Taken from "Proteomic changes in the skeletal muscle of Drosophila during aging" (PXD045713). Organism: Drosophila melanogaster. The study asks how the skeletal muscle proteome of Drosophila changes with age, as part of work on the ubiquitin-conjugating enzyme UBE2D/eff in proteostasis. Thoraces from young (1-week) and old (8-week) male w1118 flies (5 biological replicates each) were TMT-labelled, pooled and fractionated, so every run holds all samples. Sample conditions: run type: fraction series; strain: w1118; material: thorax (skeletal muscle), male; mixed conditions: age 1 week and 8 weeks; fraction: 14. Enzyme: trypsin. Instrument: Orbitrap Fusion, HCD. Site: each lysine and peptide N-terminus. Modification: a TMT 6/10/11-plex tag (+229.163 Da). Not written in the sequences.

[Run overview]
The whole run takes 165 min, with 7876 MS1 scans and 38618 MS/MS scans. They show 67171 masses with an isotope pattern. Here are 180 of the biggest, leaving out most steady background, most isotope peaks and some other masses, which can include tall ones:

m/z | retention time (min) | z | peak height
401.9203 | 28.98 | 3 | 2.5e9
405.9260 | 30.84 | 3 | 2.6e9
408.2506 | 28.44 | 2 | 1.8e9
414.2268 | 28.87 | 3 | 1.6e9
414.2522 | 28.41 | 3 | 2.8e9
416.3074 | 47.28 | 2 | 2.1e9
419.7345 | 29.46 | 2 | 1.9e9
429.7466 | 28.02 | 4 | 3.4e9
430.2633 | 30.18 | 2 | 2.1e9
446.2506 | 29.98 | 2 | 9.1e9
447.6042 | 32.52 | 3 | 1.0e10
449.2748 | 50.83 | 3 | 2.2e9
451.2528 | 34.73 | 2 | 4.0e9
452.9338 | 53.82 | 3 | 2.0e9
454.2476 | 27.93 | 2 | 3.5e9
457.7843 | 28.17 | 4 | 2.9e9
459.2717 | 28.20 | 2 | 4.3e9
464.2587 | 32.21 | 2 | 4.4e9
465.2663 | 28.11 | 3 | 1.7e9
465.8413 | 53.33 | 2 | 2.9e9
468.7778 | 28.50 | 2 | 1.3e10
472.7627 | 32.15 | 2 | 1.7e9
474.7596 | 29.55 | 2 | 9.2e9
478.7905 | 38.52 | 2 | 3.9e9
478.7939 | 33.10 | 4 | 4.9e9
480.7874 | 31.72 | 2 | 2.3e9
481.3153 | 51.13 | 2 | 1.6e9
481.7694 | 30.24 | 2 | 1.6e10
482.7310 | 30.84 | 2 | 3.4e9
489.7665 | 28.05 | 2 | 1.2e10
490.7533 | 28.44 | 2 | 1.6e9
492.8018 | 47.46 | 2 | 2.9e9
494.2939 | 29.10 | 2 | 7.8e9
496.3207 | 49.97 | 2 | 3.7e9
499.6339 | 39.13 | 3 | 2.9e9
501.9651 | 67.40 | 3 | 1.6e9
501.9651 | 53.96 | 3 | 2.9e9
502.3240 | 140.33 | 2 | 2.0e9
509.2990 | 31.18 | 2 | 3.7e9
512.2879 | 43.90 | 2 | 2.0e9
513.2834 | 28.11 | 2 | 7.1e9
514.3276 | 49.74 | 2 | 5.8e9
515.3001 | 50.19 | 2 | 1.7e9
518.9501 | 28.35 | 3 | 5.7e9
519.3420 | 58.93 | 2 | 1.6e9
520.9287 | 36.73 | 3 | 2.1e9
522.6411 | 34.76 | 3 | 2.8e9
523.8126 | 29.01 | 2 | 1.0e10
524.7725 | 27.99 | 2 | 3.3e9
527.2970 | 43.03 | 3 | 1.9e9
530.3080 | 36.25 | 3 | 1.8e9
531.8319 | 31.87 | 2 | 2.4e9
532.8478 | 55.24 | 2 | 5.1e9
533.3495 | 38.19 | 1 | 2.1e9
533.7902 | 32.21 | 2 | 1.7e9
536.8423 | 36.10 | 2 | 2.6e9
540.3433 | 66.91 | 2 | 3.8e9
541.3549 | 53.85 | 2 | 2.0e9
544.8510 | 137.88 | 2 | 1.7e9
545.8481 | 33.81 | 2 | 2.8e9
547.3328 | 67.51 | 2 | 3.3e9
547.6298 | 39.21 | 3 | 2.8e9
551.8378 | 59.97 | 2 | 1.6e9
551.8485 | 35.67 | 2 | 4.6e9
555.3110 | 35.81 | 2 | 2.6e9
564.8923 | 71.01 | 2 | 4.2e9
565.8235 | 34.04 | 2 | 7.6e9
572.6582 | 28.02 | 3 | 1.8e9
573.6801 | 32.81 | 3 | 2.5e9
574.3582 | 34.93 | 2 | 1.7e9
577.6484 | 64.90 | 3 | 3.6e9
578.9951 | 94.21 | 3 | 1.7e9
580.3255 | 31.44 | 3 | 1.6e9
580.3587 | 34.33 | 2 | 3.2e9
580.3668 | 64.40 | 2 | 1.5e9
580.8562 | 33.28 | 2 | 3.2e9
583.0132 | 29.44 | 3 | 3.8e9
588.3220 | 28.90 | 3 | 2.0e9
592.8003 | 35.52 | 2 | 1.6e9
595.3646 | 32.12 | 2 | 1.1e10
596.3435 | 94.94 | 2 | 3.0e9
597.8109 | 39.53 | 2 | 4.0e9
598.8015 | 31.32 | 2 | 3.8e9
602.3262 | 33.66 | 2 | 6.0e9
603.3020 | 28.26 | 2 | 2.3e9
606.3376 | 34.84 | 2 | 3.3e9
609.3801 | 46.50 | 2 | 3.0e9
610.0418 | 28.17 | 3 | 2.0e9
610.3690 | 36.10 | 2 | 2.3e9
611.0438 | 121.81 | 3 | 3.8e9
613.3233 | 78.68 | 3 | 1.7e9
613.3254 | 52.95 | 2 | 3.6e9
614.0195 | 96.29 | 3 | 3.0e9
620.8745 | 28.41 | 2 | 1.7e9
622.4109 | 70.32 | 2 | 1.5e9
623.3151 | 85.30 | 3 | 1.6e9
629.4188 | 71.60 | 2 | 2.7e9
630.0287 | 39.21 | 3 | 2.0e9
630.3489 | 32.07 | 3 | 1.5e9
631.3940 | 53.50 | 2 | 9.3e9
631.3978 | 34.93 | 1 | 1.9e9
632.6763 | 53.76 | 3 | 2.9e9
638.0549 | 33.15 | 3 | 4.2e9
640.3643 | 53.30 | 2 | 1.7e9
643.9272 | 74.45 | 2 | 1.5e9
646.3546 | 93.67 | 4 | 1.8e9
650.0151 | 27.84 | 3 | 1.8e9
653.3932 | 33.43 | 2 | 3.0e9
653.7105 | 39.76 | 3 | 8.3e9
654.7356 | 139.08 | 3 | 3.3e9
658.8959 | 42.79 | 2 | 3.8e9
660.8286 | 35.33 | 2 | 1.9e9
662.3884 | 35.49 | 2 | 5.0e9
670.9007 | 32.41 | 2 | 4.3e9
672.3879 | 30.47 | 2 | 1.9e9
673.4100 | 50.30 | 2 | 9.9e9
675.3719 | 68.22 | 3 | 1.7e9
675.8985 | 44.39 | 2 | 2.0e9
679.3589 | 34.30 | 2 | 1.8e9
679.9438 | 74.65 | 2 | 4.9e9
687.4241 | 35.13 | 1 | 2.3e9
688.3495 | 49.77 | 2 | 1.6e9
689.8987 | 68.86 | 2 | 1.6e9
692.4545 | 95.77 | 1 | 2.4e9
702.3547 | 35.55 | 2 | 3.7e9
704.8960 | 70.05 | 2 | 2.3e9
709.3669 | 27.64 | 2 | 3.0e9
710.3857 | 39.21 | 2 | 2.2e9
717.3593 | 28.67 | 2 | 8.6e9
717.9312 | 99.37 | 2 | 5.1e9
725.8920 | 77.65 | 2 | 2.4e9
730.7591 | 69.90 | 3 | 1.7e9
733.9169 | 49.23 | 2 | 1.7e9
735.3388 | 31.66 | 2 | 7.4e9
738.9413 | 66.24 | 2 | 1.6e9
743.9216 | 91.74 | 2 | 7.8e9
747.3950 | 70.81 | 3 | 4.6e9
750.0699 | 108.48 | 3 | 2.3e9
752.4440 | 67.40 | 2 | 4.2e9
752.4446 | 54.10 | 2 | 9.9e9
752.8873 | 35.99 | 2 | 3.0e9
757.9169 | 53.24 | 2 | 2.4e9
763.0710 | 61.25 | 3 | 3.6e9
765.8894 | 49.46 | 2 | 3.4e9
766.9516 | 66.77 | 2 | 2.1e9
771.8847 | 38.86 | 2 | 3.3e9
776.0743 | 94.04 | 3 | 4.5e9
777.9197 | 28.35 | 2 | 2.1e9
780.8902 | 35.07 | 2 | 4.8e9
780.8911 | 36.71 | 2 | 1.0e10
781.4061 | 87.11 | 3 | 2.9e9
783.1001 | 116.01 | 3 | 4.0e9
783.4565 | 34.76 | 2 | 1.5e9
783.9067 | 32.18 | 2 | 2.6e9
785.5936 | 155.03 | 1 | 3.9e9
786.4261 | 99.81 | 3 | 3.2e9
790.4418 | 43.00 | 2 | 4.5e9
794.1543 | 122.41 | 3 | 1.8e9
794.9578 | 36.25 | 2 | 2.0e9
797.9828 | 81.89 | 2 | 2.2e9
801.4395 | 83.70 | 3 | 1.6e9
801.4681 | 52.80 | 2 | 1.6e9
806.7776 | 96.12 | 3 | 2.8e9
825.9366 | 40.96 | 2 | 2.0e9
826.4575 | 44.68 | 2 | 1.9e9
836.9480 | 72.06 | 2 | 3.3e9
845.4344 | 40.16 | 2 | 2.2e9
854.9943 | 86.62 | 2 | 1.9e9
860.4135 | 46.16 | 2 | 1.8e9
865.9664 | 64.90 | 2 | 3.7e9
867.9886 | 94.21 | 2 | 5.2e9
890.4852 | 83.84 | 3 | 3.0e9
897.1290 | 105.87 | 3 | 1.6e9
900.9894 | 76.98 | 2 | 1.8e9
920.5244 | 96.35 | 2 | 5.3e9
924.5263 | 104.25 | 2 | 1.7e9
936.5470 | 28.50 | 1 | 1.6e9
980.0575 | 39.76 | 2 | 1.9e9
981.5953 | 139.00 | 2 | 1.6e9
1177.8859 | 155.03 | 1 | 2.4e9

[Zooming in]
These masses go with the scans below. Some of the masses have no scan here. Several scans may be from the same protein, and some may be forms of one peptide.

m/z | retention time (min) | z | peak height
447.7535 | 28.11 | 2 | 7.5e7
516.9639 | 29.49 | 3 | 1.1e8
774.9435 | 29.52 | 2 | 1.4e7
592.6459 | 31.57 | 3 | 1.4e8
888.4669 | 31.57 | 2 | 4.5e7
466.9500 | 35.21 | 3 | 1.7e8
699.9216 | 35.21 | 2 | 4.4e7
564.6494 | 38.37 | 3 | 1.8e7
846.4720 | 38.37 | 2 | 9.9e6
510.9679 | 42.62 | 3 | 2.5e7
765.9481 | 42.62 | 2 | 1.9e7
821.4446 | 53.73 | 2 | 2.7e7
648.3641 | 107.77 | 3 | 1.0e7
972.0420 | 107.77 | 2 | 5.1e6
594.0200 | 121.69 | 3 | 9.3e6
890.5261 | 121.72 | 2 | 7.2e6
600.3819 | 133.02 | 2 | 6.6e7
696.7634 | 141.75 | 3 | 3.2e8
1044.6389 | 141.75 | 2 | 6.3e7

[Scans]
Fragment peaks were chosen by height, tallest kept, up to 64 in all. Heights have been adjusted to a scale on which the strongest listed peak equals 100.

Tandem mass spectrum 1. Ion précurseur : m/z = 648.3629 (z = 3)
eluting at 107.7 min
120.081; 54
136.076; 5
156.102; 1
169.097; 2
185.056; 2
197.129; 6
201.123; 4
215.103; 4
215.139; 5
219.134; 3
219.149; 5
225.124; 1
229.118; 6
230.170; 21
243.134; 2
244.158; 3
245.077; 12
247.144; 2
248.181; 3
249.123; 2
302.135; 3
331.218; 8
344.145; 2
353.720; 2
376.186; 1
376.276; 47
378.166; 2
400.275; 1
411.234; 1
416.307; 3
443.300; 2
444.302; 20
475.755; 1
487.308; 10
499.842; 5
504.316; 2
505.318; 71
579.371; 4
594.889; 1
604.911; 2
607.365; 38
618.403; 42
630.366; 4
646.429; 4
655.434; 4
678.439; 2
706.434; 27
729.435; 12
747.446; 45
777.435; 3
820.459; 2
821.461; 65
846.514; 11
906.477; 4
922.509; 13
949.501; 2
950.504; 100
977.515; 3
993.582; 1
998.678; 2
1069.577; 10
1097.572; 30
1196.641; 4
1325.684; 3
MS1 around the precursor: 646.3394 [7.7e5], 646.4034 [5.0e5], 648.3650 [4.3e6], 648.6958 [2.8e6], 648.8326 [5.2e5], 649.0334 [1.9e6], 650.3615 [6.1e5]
Peptide candidates:
1) TIYVDEFVEIEK 99%
From: SAXO downstream of blistered (Sdb, A1Z9M5)
Ion assignments: 376.276 [y1] | 505.318 [y2] | 618.403 [y3] | 747.446 [y4] | 846.514 [y5] | 993.582 [y6] | 331.218 [b1] | 444.302 [b2] | 607.365 [b3] | 706.434 [b4] | 821.461 [b5] | 950.504 [b6] | 1097.572 [b7] | 1196.641 [b8] | 1325.684 [b9] | 487.308 [y2-H2O] | 244.158 [y2-H2O²⁺] | 729.435 [y4-H2O] | 416.307 [a2] | 579.371 [a3] | 678.439 [a4] | 922.509 [a6] | 1069.577 [a7] | 201.123 [int VE-CO] | 215.103 [int VD] | 215.139 [int EI-CO] | 219.149 [int FV-CO] | 225.124 [int EI-H2O] | 229.118 [int VE] | 243.134 [int EI] | 245.077 [int DE] | 247.144 [int FV] | 344.145 [int VDE] | 376.186 [int EFV] | 378.166 [int YVD] | 120.081 [immonium F] | 136.076 [immonium Y] | 230.170 [cleaved tag]

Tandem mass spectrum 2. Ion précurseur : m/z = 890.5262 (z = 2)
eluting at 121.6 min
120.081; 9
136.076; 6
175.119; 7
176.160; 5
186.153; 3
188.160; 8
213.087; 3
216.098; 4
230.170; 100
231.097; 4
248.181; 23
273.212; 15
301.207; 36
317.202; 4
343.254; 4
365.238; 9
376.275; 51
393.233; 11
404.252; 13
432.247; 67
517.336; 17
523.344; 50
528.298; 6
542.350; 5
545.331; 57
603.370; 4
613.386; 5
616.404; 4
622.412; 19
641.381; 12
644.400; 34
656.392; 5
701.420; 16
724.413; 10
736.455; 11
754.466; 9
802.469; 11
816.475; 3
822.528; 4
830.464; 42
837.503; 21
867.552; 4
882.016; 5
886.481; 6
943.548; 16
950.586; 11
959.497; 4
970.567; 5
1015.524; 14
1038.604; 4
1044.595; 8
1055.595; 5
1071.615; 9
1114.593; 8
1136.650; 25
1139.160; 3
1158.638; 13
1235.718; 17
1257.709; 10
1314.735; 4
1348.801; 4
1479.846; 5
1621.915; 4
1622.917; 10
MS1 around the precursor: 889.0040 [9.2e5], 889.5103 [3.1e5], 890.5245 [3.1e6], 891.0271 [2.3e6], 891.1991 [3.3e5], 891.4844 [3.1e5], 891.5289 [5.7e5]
Peptide candidates:
1) AMIVGEITNVFK 99%
From: Terminal uridylyltransferase Tailor (Tailor, Q9VI58)
Ion assignments: 376.275 [y1] | 523.344 [y2] | 622.412 [y3] | 736.455 [y4] | 837.503 [y5] | 950.586 [y6] | 1136.650 [y8] | 1235.718 [y9] | 1348.801 [y10] | 1479.846 [y11] | 301.207 [b1] | 432.247 [b2] | 545.331 [b3] | 644.400 [b4] | 701.420 [b5] | 830.464 [b6] | 943.548 [b7] | 1044.595 [b8] | 1158.638 [b9] | 1257.709 [b10] | 273.212 [a1] | 404.252 [a2] | 517.336 [a3] | 616.404 [a4] | 802.469 [a6] | 882.016 [p-NH3²⁺] | 216.098 [int TN] | 120.081 [immonium F] | 230.170 [cleaved tag]

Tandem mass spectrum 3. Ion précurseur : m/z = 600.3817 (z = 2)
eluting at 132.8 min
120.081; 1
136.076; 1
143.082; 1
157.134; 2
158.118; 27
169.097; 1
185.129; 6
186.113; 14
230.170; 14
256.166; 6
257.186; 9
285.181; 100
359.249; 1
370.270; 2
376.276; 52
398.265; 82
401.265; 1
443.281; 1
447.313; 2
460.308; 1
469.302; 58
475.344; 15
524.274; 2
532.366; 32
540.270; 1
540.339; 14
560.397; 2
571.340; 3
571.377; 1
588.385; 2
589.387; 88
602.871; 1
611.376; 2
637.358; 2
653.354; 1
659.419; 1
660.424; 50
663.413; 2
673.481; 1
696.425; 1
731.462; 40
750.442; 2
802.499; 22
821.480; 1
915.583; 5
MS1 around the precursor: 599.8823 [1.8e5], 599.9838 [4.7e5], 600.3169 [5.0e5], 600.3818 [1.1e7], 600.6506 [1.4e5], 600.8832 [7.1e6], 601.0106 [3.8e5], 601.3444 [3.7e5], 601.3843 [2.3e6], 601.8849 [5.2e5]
Peptide candidates:
1) APAAAAAAK 40%
2) AAPAAAAAK 30%
3) other 30%
The peaks leave doubt about the order of one residue pair.
Ion assignments for the first candidate: 376.276 [y1] | 447.313 [y2] | 589.387 [y4] | 660.424 [y5] | 731.462 [y6] | 802.499 [y7] | 398.265 [b2] | 469.302 [b3] | 540.339 [b4] | 611.376 [b5] | 359.249 [y1-NH3] | 571.377 [y4-H2O] | 370.270 [a2] | 143.082 [int AA] | 169.097 [int PA] | 230.170 [cleaved tag]

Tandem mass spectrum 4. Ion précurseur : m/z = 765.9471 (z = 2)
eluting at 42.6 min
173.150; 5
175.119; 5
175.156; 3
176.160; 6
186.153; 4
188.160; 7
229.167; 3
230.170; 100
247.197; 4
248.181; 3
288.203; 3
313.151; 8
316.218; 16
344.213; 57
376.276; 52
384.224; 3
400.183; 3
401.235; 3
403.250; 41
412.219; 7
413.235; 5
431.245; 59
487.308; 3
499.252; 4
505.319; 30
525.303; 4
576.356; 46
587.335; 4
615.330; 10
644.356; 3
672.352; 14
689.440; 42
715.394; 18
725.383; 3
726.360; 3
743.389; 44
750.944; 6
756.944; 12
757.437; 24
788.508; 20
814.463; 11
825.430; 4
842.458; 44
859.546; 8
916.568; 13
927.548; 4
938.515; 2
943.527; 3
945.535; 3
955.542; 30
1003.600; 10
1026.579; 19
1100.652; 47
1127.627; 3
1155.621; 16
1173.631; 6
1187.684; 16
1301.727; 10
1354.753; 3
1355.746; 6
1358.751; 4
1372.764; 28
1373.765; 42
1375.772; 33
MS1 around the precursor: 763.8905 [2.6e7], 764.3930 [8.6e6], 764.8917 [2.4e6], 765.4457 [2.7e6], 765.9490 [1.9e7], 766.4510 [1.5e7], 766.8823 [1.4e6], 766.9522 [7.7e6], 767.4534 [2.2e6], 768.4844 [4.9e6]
Peptide candidates:
1) NSPSGAVLAEK 99%
From: Proton-coupled zinc antiporter SLC30A9, mitochondrial (ZnT49B, A1Z935)
Ion assignments: 376.276 [y1] | 505.319 [y2] | 576.356 [y3] | 689.440 [y4] | 788.508 [y5] | 859.546 [y6] | 916.568 [y7] | 1003.600 [y8] | 1100.652 [y9] | 1187.684 [y10] | 344.213 [b1] | 431.245 [b2] | 615.330 [b4] | 672.352 [b5] | 743.389 [b6] | 842.458 [b7] | 955.542 [b8] | 1026.579 [b9] | 1155.621 [b10] | 487.308 [y2-H2O] | 413.235 [b2-H2O] | 725.383 [b6-H2O] | 726.360 [b6-NH3] | 825.430 [b7-NH3] | 938.515 [b8-NH3] | 316.218 [a1] | 403.250 [a2] | 587.335 [a4] | 644.356 [a5] | 715.394 [a6] | 814.463 [a7] | 927.548 [a8] | 1127.627 [a10] | 756.944 [p-H2O²⁺] | 757.437 [p-NH3²⁺] | 313.151 [int PSGA] | 412.219 [int PSGAV] | 525.303 [int PSGAVL] | 230.170 [cleaved tag]

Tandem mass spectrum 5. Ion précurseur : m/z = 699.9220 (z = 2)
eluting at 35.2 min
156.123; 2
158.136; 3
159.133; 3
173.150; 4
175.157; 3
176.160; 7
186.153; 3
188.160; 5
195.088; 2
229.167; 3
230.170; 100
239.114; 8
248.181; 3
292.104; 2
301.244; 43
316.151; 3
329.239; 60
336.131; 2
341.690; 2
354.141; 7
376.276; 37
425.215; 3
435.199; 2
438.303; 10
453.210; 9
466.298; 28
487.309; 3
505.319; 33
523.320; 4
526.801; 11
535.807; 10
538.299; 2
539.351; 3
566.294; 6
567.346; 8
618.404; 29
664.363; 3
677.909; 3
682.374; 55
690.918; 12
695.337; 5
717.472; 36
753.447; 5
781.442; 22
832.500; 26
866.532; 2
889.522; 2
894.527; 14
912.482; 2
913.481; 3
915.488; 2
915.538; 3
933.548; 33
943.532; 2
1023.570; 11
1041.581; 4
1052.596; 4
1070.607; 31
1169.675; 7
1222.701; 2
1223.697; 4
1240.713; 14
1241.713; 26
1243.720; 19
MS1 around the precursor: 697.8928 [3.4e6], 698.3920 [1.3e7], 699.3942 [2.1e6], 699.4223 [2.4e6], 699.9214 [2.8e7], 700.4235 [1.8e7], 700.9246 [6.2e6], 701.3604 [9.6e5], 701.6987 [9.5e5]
Peptide candidates:
1) VHTDVIEK 99%
From: SAXO downstream of blistered (Sdb, A1Z9M5)
Ion assignments: 376.276 [y1] | 505.319 [y2] | 618.404 [y3] | 717.472 [y4] | 832.500 [y5] | 933.548 [y6] | 1070.607 [y7] | 535.807 [y7²⁺] | 329.239 [b1] | 466.298 [b2] | 567.346 [b3] | 682.374 [b4] | 341.690 [b4²⁺] | 781.442 [b5] | 894.527 [b6] | 1023.570 [b7] | 487.309 [y2-H2O] | 915.538 [y6-H2O] | 1052.596 [y7-H2O] | 526.801 [y7-H2O²⁺] | 664.363 [b4-H2O] | 301.244 [a1] | 438.303 [a2] | 539.351 [a3] | 753.447 [a5] | 866.532 [a6] | 690.918 [p-H2O²⁺] | 239.114 [int HT] | 316.151 [int TDV] | 336.131 [int HTD-H2O] | 354.141 [int HTD] | 453.210 [int HTDV] | 230.170 [cleaved tag]

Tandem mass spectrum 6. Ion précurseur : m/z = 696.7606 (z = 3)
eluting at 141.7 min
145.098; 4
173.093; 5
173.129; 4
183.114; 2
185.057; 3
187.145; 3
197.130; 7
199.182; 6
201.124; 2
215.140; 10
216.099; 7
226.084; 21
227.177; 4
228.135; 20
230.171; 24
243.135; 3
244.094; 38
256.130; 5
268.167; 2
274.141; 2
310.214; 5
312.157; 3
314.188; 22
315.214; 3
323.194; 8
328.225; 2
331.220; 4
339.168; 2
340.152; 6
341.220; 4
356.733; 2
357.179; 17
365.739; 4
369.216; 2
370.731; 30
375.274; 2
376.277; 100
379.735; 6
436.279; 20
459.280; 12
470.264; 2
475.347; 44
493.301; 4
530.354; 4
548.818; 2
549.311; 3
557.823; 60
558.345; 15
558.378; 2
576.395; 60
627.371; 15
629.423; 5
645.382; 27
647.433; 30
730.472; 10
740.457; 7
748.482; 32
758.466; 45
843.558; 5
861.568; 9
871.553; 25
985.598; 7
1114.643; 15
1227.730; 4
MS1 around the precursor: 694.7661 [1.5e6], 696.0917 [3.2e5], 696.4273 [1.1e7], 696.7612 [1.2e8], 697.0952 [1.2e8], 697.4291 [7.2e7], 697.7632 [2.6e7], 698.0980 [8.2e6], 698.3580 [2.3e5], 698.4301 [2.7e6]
Peptide candidates:
1) TQVSLLNELLTATVK 99%
From: Probable elongation factor 1-delta (eEF1delta, Q9VL18)
Ion assignments: 376.277 [y1] | 475.347 [y2] | 576.395 [y3] | 647.433 [y4] | 748.482 [y5] | 861.568 [y6] | 331.220 [b1] | 459.280 [b2] | 558.345 [b3] | 645.382 [b4] | 758.466 [b5] | 871.553 [b6] | 985.598 [b7] | 1114.643 [b8] | 1227.730 [b9] | 629.423 [y4-H2O] | 315.214 [y4-H2O²⁺] | 730.472 [y5-H2O] | 365.739 [y5-H2O²⁺] | 843.558 [y6-H2O] | 627.371 [b4-H2O] | 740.457 [b5-H2O] | 530.354 [a3] | 145.098 [int TA-CO] | 173.093 [int TA] | 173.129 [int SL-CO] | 183.114 [int SL-H2O] | 187.145 [int LT-CO] | 197.130 [int LT-H2O] | 199.182 [int LL-CO] | 201.124 [int SL] | 215.140 [int LT] | 216.099 [int NE-CO] | 226.084 [int NE-H2O] | 227.177 [int LL] | 228.135 [int QV] | 243.135 [int EL] | 244.094 [int NE] | 256.130 [int TAT-H2O] | 274.141 [int TAT] | 310.214 [int LLT-H2O] | 328.225 [int LLT] | 339.168 [int LNE-H2O] | 341.220 [int LLN] | 357.179 [int LNE] | 470.264 [int LLNE] | 230.171 [cleaved tag]

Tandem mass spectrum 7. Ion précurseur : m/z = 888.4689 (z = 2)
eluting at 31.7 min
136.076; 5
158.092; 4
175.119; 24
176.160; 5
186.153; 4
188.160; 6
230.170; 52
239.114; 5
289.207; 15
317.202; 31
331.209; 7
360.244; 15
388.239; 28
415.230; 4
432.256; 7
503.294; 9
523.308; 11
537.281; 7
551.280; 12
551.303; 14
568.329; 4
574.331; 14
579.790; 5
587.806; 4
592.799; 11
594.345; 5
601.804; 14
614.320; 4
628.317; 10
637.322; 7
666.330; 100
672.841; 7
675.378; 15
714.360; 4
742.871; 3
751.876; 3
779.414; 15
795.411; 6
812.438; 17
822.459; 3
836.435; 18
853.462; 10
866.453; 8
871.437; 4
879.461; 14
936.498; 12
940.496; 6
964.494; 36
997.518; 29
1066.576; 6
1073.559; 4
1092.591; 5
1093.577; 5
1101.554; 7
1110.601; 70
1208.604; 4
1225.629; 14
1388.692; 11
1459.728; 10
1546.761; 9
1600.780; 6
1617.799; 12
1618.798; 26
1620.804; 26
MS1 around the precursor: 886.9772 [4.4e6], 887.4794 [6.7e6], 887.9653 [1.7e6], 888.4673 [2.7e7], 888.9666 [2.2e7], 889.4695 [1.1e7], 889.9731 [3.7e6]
Peptide candidates:
1) SAYDLGQHTAATGVR 99%
From: Glycine--tRNA ligase (GlyRS, Q9VUK8)
Ion assignments: 175.119 [y1] | 331.209 [y3] | 432.256 [y4] | 503.294 [y5] | 574.331 [y6] | 675.378 [y7] | 812.438 [y8] | 940.496 [y9] | 997.518 [y10] | 1110.601 [y11] | 1225.629 [y12] | 1388.692 [y13] | 1459.728 [y14] | 317.202 [b1] | 388.239 [b2] | 551.303 [b3] | 666.330 [b4] | 779.414 [b5] | 836.435 [b6] | 964.494 [b7] | 1101.554 [b8] | 551.280 [b8²⁺] | 601.804 [b9²⁺] | 637.322 [b10²⁺] | 672.841 [b11²⁺] | 751.876 [b13²⁺] | 158.092 [y1-NH3] | 415.230 [y4-NH3] | 795.411 [y8-NH3] | 1092.591 [y11-H2O] | 1093.577 [y11-NH3] | 1208.604 [y12-NH3] | 592.799 [b9-H2O²⁺] | 628.317 [b10-H2O²⁺] | 714.360 [b12-H2O²⁺] | 742.871 [b13-H2O²⁺] | 289.207 [a1] | 360.244 [a2] | 523.308 [a3] | 936.498 [a7] | 1073.559 [a8] | 879.461 [p-H2O²⁺] | 239.114 [int HT] | 136.076 [immonium Y] | 230.170 [cleaved tag]

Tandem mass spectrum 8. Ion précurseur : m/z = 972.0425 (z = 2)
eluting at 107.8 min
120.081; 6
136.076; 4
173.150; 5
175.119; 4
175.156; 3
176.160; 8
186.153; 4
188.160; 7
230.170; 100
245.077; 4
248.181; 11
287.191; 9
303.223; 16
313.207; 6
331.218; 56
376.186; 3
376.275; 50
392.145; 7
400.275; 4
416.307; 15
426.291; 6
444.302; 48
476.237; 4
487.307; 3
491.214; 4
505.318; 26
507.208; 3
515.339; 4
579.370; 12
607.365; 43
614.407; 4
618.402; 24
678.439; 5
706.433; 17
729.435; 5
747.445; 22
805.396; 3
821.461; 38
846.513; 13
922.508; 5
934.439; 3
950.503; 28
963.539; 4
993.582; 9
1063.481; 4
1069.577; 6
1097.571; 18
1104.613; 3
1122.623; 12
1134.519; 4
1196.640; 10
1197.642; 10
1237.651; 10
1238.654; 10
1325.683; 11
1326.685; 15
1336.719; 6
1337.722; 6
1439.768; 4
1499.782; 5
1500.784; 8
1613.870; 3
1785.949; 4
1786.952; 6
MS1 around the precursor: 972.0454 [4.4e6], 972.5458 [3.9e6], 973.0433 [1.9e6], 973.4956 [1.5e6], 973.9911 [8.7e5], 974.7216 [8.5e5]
Same neutral mass as scan 1, at another charge and at about the same time. Shared peaks include scan 1's b8, b9, y1, y2, y3, y4, y5 and y6.
Peptide candidates:
1) TIYVDEFVEIEK 99%
From: SAXO downstream of blistered (Sdb, A1Z9M5)
Ion assignments: 376.275 [y1] | 505.318 [y2] | 618.402 [y3] | 747.445 [y4] | 846.513 [y5] | 993.582 [y6] | 1122.623 [y7] | 1237.651 [y8] | 1336.719 [y9] | 1499.782 [y10] | 331.218 [b1] | 444.302 [b2] | 607.365 [b3] | 706.433 [b4] | 821.461 [b5] | 950.503 [b6] | 1097.571 [b7] | 1196.640 [b8] | 1325.683 [b9] | 487.307 [y2-H2O] | 729.435 [y4-H2O] | 1104.613 [y7-H2O] | 426.291 [b2-H2O] | 303.223 [a1] | 416.307 [a2] | 579.370 [a3] | 678.439 [a4] | 922.508 [a6] | 1069.577 [a7] | 245.077 [int DE] | 376.186 [int EFV] | 392.145 [int DEF] | 491.214 [int VDEF] | 507.208 [int YVDE] | 120.081 [immonium F] | 136.076 [immonium Y] | 230.170 [cleaved tag] | 1197.642 [b8+i] | 1238.654 [y8+i] | 1326.685 [b9+i] | 1337.722 [y9+i] | 1500.784 [y10+i]

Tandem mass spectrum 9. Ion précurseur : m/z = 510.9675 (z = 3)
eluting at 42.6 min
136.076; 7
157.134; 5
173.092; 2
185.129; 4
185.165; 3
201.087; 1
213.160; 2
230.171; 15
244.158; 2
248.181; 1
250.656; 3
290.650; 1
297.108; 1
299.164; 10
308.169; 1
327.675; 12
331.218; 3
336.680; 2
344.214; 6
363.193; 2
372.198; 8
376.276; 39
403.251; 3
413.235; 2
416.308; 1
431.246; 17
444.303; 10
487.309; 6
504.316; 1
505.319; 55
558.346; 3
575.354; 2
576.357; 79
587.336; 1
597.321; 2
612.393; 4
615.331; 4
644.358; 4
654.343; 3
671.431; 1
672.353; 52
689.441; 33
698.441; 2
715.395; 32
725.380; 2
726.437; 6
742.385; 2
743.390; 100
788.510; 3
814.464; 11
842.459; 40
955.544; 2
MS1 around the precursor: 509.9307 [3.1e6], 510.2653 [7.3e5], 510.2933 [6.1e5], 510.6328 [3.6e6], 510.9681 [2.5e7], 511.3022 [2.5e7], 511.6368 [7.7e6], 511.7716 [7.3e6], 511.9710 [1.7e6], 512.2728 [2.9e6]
Same neutral mass as scan 4, at another charge and at about the same time. The peaks in common include that scan's b6, b7, b8, y1, y2, y3, y4 and y5.
Peptide candidates:
1) NSPSGAVLAEK 99%
From: Proton-coupled zinc antiporter SLC30A9, mitochondrial (ZnT49B, A1Z935)
Ion assignments: 376.276 [y1] | 505.319 [y2] | 576.357 [y3] | 689.441 [y4] | 788.510 [y5] | 344.214 [b1] | 431.246 [b2] | 615.331 [b4] | 672.353 [b5] | 743.390 [b6] | 842.459 [b7] | 955.544 [b8] | 487.309 [y2-H2O] | 244.158 [y2-H2O²⁺] | 558.346 [y3-H2O] | 671.431 [y4-H2O] | 413.235 [b2-H2O] | 597.321 [b4-H2O] | 654.343 [b5-H2O] | 725.380 [b6-H2O] | 403.251 [a2] | 587.336 [a4] | 644.358 [a5] | 715.395 [a6] | 814.464 [a7] | 157.134 [int LA-CO] | 173.092 [int AE-CO] | 185.129 [int LA] | 185.165 [int VL-CO] | 201.087 [int AE] | 213.160 [int VL] | 230.171 [cleaved tag]

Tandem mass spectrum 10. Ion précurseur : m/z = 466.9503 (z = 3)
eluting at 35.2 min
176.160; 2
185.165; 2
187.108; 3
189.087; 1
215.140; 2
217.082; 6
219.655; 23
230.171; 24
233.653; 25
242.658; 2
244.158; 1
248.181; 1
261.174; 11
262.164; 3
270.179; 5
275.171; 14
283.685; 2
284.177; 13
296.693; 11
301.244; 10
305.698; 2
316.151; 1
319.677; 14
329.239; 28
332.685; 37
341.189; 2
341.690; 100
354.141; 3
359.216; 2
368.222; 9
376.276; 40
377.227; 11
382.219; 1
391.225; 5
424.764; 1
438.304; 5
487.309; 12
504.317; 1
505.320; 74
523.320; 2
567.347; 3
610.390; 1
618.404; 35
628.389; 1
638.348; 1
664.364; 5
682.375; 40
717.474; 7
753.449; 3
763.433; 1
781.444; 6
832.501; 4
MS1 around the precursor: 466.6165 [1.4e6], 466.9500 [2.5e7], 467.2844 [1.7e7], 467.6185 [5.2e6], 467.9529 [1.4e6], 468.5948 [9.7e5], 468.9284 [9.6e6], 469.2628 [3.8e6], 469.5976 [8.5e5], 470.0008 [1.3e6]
The same neutral mass as scan 5, at another charge and at about the same time. The peaks in common include scan 5's b4, b4²⁺, b5, y1, y2, y3, y4 and y5.
Peptide candidates:
1) VHTDVIEK 99%
From: SAXO downstream of blistered (Sdb, A1Z9M5)
Ion assignments: 376.276 [y1] | 505.320 [y2] | 618.404 [y3] | 717.474 [y4] | 832.501 [y5] | 329.239 [b1] | 233.653 [b2²⁺] | 567.347 [b3] | 284.177 [b3²⁺] | 682.375 [b4] | 341.690 [b4²⁺] | 781.444 [b5] | 391.225 [b5²⁺] | 487.309 [y2-H2O] | 244.158 [y2-H2O²⁺] | 275.171 [b3-H2O²⁺] | 664.364 [b4-H2O] | 332.685 [b4-H2O²⁺] | 763.433 [b5-H2O] | 382.219 [b5-H2O²⁺] | 301.244 [a1] | 438.304 [a2] | 753.449 [a5] | 189.087 [int TD-CO] | 217.082 [int TD] | 316.151 [int TDV] | 354.141 [int HTD] | 230.171 [cleaved tag]

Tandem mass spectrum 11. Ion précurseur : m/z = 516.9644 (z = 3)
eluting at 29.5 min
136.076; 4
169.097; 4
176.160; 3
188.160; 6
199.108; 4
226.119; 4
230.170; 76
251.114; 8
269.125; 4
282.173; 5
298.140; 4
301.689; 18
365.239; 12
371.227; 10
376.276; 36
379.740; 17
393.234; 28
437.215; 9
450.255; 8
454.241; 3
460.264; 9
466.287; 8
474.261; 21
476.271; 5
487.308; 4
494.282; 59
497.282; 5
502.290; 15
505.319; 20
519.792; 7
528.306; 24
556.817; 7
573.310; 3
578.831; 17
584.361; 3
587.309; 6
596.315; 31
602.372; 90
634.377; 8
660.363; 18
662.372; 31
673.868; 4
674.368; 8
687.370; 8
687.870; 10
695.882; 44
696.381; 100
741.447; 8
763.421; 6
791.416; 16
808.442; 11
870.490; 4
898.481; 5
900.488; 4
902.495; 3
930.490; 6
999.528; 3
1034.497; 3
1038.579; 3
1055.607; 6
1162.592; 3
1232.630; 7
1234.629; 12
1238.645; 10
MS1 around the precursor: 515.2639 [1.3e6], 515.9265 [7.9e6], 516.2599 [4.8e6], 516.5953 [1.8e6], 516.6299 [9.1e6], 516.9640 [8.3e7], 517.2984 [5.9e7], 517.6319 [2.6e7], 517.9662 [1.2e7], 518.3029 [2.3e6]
Peptide candidates:
1) YTPAERPEK 99%
From: SAXO downstream of blistered (Sdb, A1Z9M5)
Ion assignments: 376.276 [y1] | 505.319 [y2] | 602.372 [y3] | 301.689 [y3²⁺] | 379.740 [y4²⁺] | 1055.607 [y7] | 528.306 [y7²⁺] | 578.831 [y8²⁺] | 393.234 [b1] | 494.282 [b2] | 662.372 [b4] | 791.416 [b5] | 474.261 [b6²⁺] | 587.309 [b8²⁺] | 487.308 [y2-H2O] | 584.361 [y3-H2O] | 741.447 [y4-NH3] | 371.227 [y4-NH3²⁺] | 870.490 [y5-NH3] | 1038.579 [y7-NH3] | 519.792 [y7-NH3²⁺] | 476.271 [b2-H2O] | 930.490 [b6-NH3] | 365.239 [a1] | 466.287 [a2] | 634.377 [a4] | 763.421 [a5] | 169.097 [int PA] | 199.108 [int TP] | 298.140 [int PAE] | 454.241 [int PAER] | 136.076 [immonium Y] | 230.170 [cleaved tag]

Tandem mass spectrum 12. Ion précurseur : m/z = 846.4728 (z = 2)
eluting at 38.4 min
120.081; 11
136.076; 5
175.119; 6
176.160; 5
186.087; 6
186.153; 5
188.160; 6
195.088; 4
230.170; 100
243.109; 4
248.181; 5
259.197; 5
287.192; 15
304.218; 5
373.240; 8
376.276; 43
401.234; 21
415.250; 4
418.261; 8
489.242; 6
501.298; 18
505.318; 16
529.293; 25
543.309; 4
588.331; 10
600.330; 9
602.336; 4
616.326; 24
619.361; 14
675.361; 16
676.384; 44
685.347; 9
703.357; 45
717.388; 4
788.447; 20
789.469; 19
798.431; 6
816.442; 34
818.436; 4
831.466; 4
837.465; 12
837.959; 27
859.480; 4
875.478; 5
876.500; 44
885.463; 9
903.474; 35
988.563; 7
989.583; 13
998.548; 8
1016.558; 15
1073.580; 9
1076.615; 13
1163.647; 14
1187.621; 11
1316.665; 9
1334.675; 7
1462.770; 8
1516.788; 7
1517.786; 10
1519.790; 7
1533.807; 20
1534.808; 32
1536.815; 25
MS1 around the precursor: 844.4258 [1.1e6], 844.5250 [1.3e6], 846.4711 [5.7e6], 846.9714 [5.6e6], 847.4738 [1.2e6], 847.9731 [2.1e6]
Peptide candidates:
1) GNQSSISLGNEK 99%
From: SAXO downstream of blistered (Sdb, A1Z9M5)
Ion assignments: 376.276 [y1] | 505.318 [y2] | 619.361 [y3] | 676.384 [y4] | 789.469 [y5] | 876.500 [y6] | 989.583 [y7] | 1076.615 [y8] | 1163.647 [y9] | 287.192 [b1] | 401.234 [b2] | 529.293 [b3] | 616.326 [b4] | 703.357 [b5] | 816.442 [b6] | 903.474 [b7] | 1016.558 [b8] | 1073.580 [b9] | 1187.621 [b10] | 1316.665 [b11] | 602.336 [y3-NH3] | 859.480 [y6-NH3] | 685.347 [b5-H2O] | 798.431 [b6-H2O] | 885.463 [b7-H2O] | 998.548 [b8-H2O] | 259.197 [a1] | 373.240 [a2] | 501.298 [a3] | 588.331 [a4] | 675.361 [a5] | 788.447 [a6] | 875.478 [a7] | 988.563 [a8] | 837.465 [p-H2O²⁺] | 837.959 [p-NH3²⁺] | 243.109 [int NQ] | 230.170 [cleaved tag]

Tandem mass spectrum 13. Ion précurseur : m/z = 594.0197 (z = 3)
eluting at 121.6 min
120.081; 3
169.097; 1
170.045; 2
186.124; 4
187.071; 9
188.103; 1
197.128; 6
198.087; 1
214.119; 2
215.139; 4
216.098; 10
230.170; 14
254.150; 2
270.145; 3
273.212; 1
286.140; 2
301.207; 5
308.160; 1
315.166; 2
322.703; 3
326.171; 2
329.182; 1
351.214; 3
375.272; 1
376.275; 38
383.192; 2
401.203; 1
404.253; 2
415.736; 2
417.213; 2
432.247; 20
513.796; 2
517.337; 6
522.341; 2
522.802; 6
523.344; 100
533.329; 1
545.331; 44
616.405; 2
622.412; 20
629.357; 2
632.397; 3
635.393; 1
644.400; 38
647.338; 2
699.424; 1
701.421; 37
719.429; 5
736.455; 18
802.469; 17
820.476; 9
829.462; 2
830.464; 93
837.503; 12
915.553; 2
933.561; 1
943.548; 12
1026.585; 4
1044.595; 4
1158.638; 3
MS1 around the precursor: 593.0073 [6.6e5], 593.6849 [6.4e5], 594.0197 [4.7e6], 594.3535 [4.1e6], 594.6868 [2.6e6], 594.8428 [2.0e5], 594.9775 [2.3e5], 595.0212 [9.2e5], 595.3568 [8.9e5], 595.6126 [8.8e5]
Same neutral mass as scan 2, at another charge and at about the same time. Shared peaks include scan 2's b7, b8, b9, y1, y2, y3, y4 and y5.
Peptide candidates:
1) AMIVGEITNVFK 99%
From: Terminal uridylyltransferase Tailor (Tailor, Q9VI58)
Ion assignments: 376.275 [y1] | 523.344 [y2] | 622.412 [y3] | 736.455 [y4] | 837.503 [y5] | 301.207 [b1] | 432.247 [b2] | 545.331 [b3] | 644.400 [b4] | 701.421 [b5] | 830.464 [b6] | 943.548 [b7] | 1044.595 [b8] | 1158.638 [b9] | 719.429 [y4-NH3] | 820.476 [y5-NH3] | 933.561 [y6-NH3] | 1026.585 [b8-H2O] | 273.212 [a1] | 404.253 [a2] | 517.337 [a3] | 616.405 [a4] | 802.469 [a6] | 915.553 [a7] | 186.124 [int NV-CO] | 187.071 [int GE] | 188.103 [int TN-CO] | 197.128 [int IT-H2O] | 198.087 [int TN-H2O] | 214.119 [int NV] | 215.139 [int IT] | 216.098 [int TN] | 286.140 [int VGE] | 315.166 [int TNV] | 329.182 [int ITN] | 401.203 [int GEIT] | 120.081 [immonium F] | 230.170 [cleaved tag]

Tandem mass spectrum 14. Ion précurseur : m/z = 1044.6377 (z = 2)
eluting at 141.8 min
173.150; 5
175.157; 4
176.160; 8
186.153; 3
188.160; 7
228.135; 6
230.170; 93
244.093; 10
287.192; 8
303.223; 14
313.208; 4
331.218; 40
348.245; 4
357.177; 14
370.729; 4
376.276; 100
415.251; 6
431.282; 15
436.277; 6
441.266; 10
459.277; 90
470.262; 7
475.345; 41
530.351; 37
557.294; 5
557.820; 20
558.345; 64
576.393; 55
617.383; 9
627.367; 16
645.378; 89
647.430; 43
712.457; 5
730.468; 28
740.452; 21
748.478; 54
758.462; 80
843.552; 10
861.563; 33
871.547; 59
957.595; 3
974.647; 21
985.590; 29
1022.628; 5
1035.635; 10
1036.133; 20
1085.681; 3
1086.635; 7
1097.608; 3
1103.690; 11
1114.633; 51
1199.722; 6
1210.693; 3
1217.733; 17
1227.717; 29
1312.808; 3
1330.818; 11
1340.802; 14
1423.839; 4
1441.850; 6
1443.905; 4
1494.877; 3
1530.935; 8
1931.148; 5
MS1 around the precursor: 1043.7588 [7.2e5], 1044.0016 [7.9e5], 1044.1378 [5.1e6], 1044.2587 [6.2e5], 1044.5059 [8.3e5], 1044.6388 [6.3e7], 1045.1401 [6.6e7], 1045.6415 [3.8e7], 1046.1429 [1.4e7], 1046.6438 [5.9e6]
The same neutral mass as scan 6, in a different charge state and at about the same time. The peaks in common include scan 6's b8, b9, y1, y2, y3, y4, y5 and y6.
Peptide candidates:
1) TQVSLLNELLTATVK 99%
From: Probable elongation factor 1-delta (eEF1delta, Q9VL18)
Ion assignments: 376.276 [y1] | 475.345 [y2] | 576.393 [y3] | 647.430 [y4] | 748.478 [y5] | 861.563 [y6] | 974.647 [y7] | 1103.690 [y8] | 1217.733 [y9] | 1330.818 [y10] | 1443.905 [y11] | 1530.935 [y12] | 331.218 [b1] | 459.277 [b2] | 558.345 [b3] | 645.378 [b4] | 758.462 [b5] | 871.547 [b6] | 985.590 [b7] | 1114.633 [b8] | 1227.717 [b9] | 1340.802 [b10] | 1441.850 [b11] | 730.468 [y5-H2O] | 843.552 [y6-H2O] | 1085.681 [y8-H2O] | 1199.722 [y9-H2O] | 1312.808 [y10-H2O] | 441.266 [b2-H2O] | 627.367 [b4-H2O] | 740.452 [b5-H2O] | 1097.608 [b8-NH3] | 1210.693 [b9-NH3] | 1423.839 [b11-H2O] | 1494.877 [b12-H2O] | 303.223 [a1] | 431.282 [a2] | 530.351 [a3] | 617.383 [a4] | 957.595 [a7] | 1086.635 [a8] | 1035.635 [p-H2O²⁺] | 1036.133 [p-NH3²⁺] | 228.135 [int QV] | 244.093 [int NE] | 357.177 [int LNE] | 470.262 [int LLNE] | 230.170 [cleaved tag]

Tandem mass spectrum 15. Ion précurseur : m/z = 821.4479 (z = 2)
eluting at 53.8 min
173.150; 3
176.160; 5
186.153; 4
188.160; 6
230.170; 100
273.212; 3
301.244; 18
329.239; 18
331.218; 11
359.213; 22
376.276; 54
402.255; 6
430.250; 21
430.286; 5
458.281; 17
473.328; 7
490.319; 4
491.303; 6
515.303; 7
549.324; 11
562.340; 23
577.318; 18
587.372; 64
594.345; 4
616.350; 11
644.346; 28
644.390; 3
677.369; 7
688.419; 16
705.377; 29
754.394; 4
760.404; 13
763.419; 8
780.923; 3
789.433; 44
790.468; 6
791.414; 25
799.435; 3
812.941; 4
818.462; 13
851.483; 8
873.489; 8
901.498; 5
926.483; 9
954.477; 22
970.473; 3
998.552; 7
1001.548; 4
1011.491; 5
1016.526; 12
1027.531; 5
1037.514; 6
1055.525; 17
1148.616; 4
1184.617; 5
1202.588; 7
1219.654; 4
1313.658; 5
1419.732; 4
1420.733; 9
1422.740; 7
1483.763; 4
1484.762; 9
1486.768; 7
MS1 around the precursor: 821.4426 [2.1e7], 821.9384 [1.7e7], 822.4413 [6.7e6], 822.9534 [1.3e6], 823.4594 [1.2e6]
Peptide candidates:
1) VEGEFYTPNK 99%
From: SAXO downstream of blistered (Sdb, A1Z9M5)
Ion assignments: 376.276 [y1] | 490.319 [y2] | 587.372 [y3] | 688.419 [y4] | 851.483 [y5] | 998.552 [y6] | 1184.617 [y8] | 1313.658 [y9] | 329.239 [b1] | 458.281 [b2] | 515.303 [b3] | 644.346 [b4] | 791.414 [b5] | 954.477 [b6] | 1055.525 [b7] | 1037.514 [b7-H2O] | 301.244 [a1] | 430.286 [a2] | 616.350 [a4] | 763.419 [a5] | 926.483 [a6] | 1027.531 [a7] | 812.941 [p-NH3²⁺] | 230.170 [cleaved tag]
Probably mixed in: EAFQLM(+15.99)DADK, charge 2, m/z 821.43; its peaks: 430.250 [b2] | 491.303 [y2] | 562.340 [y3] | 577.318 [b3] | 677.369 [y4] | 705.377 [b4] | 818.462 [b5]

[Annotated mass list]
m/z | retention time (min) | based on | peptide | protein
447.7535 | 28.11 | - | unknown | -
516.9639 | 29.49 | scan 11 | YTPAERPEK | Sdb
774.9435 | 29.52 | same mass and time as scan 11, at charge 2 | YTPAERPEK | Sdb
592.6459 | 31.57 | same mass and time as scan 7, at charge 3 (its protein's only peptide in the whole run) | SAYDLGQHTAATGVR | GlyRS (rests on one peptide)
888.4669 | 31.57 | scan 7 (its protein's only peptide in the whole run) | SAYDLGQHTAATGVR | GlyRS (rests on one peptide)
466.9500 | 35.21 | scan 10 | VHTDVIEK | Sdb
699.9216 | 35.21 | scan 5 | VHTDVIEK | Sdb
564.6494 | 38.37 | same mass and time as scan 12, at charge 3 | GNQSSISLGNEK | Sdb
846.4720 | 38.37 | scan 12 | GNQSSISLGNEK | Sdb
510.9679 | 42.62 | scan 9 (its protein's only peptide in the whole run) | NSPSGAVLAEK | ZnT49B (rests on one peptide)
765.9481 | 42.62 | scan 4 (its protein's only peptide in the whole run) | NSPSGAVLAEK | ZnT49B (rests on one peptide)
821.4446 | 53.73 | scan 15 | VEGEFYTPNK | Sdb
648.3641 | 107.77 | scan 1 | TIYVDEFVEIEK | Sdb
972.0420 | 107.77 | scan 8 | TIYVDEFVEIEK | Sdb
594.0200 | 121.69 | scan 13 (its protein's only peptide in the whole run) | AMIVGEITNVFK | Tailor (rests on one peptide)
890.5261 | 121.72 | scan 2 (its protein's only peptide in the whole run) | AMIVGEITNVFK | Tailor (rests on one peptide)
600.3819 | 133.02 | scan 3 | APAAAAAAK (only a guess) | -
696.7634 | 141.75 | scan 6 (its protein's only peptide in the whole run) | TQVSLLNELLTATVK | eEF1delta (rests on one peptide)
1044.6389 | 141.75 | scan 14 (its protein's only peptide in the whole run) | TQVSLLNELLTATVK | eEF1delta (rests on one peptide)

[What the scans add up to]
- Scans 1, 5, 8, 10, 11, 12 and 15: 5 peptides of SAXO downstream of blistered (Sdb, A1Z9M5). These scans cover residues 527-534, 542-553, 817-825, 3415-3424 and 3956-3967 of its 4012 residues.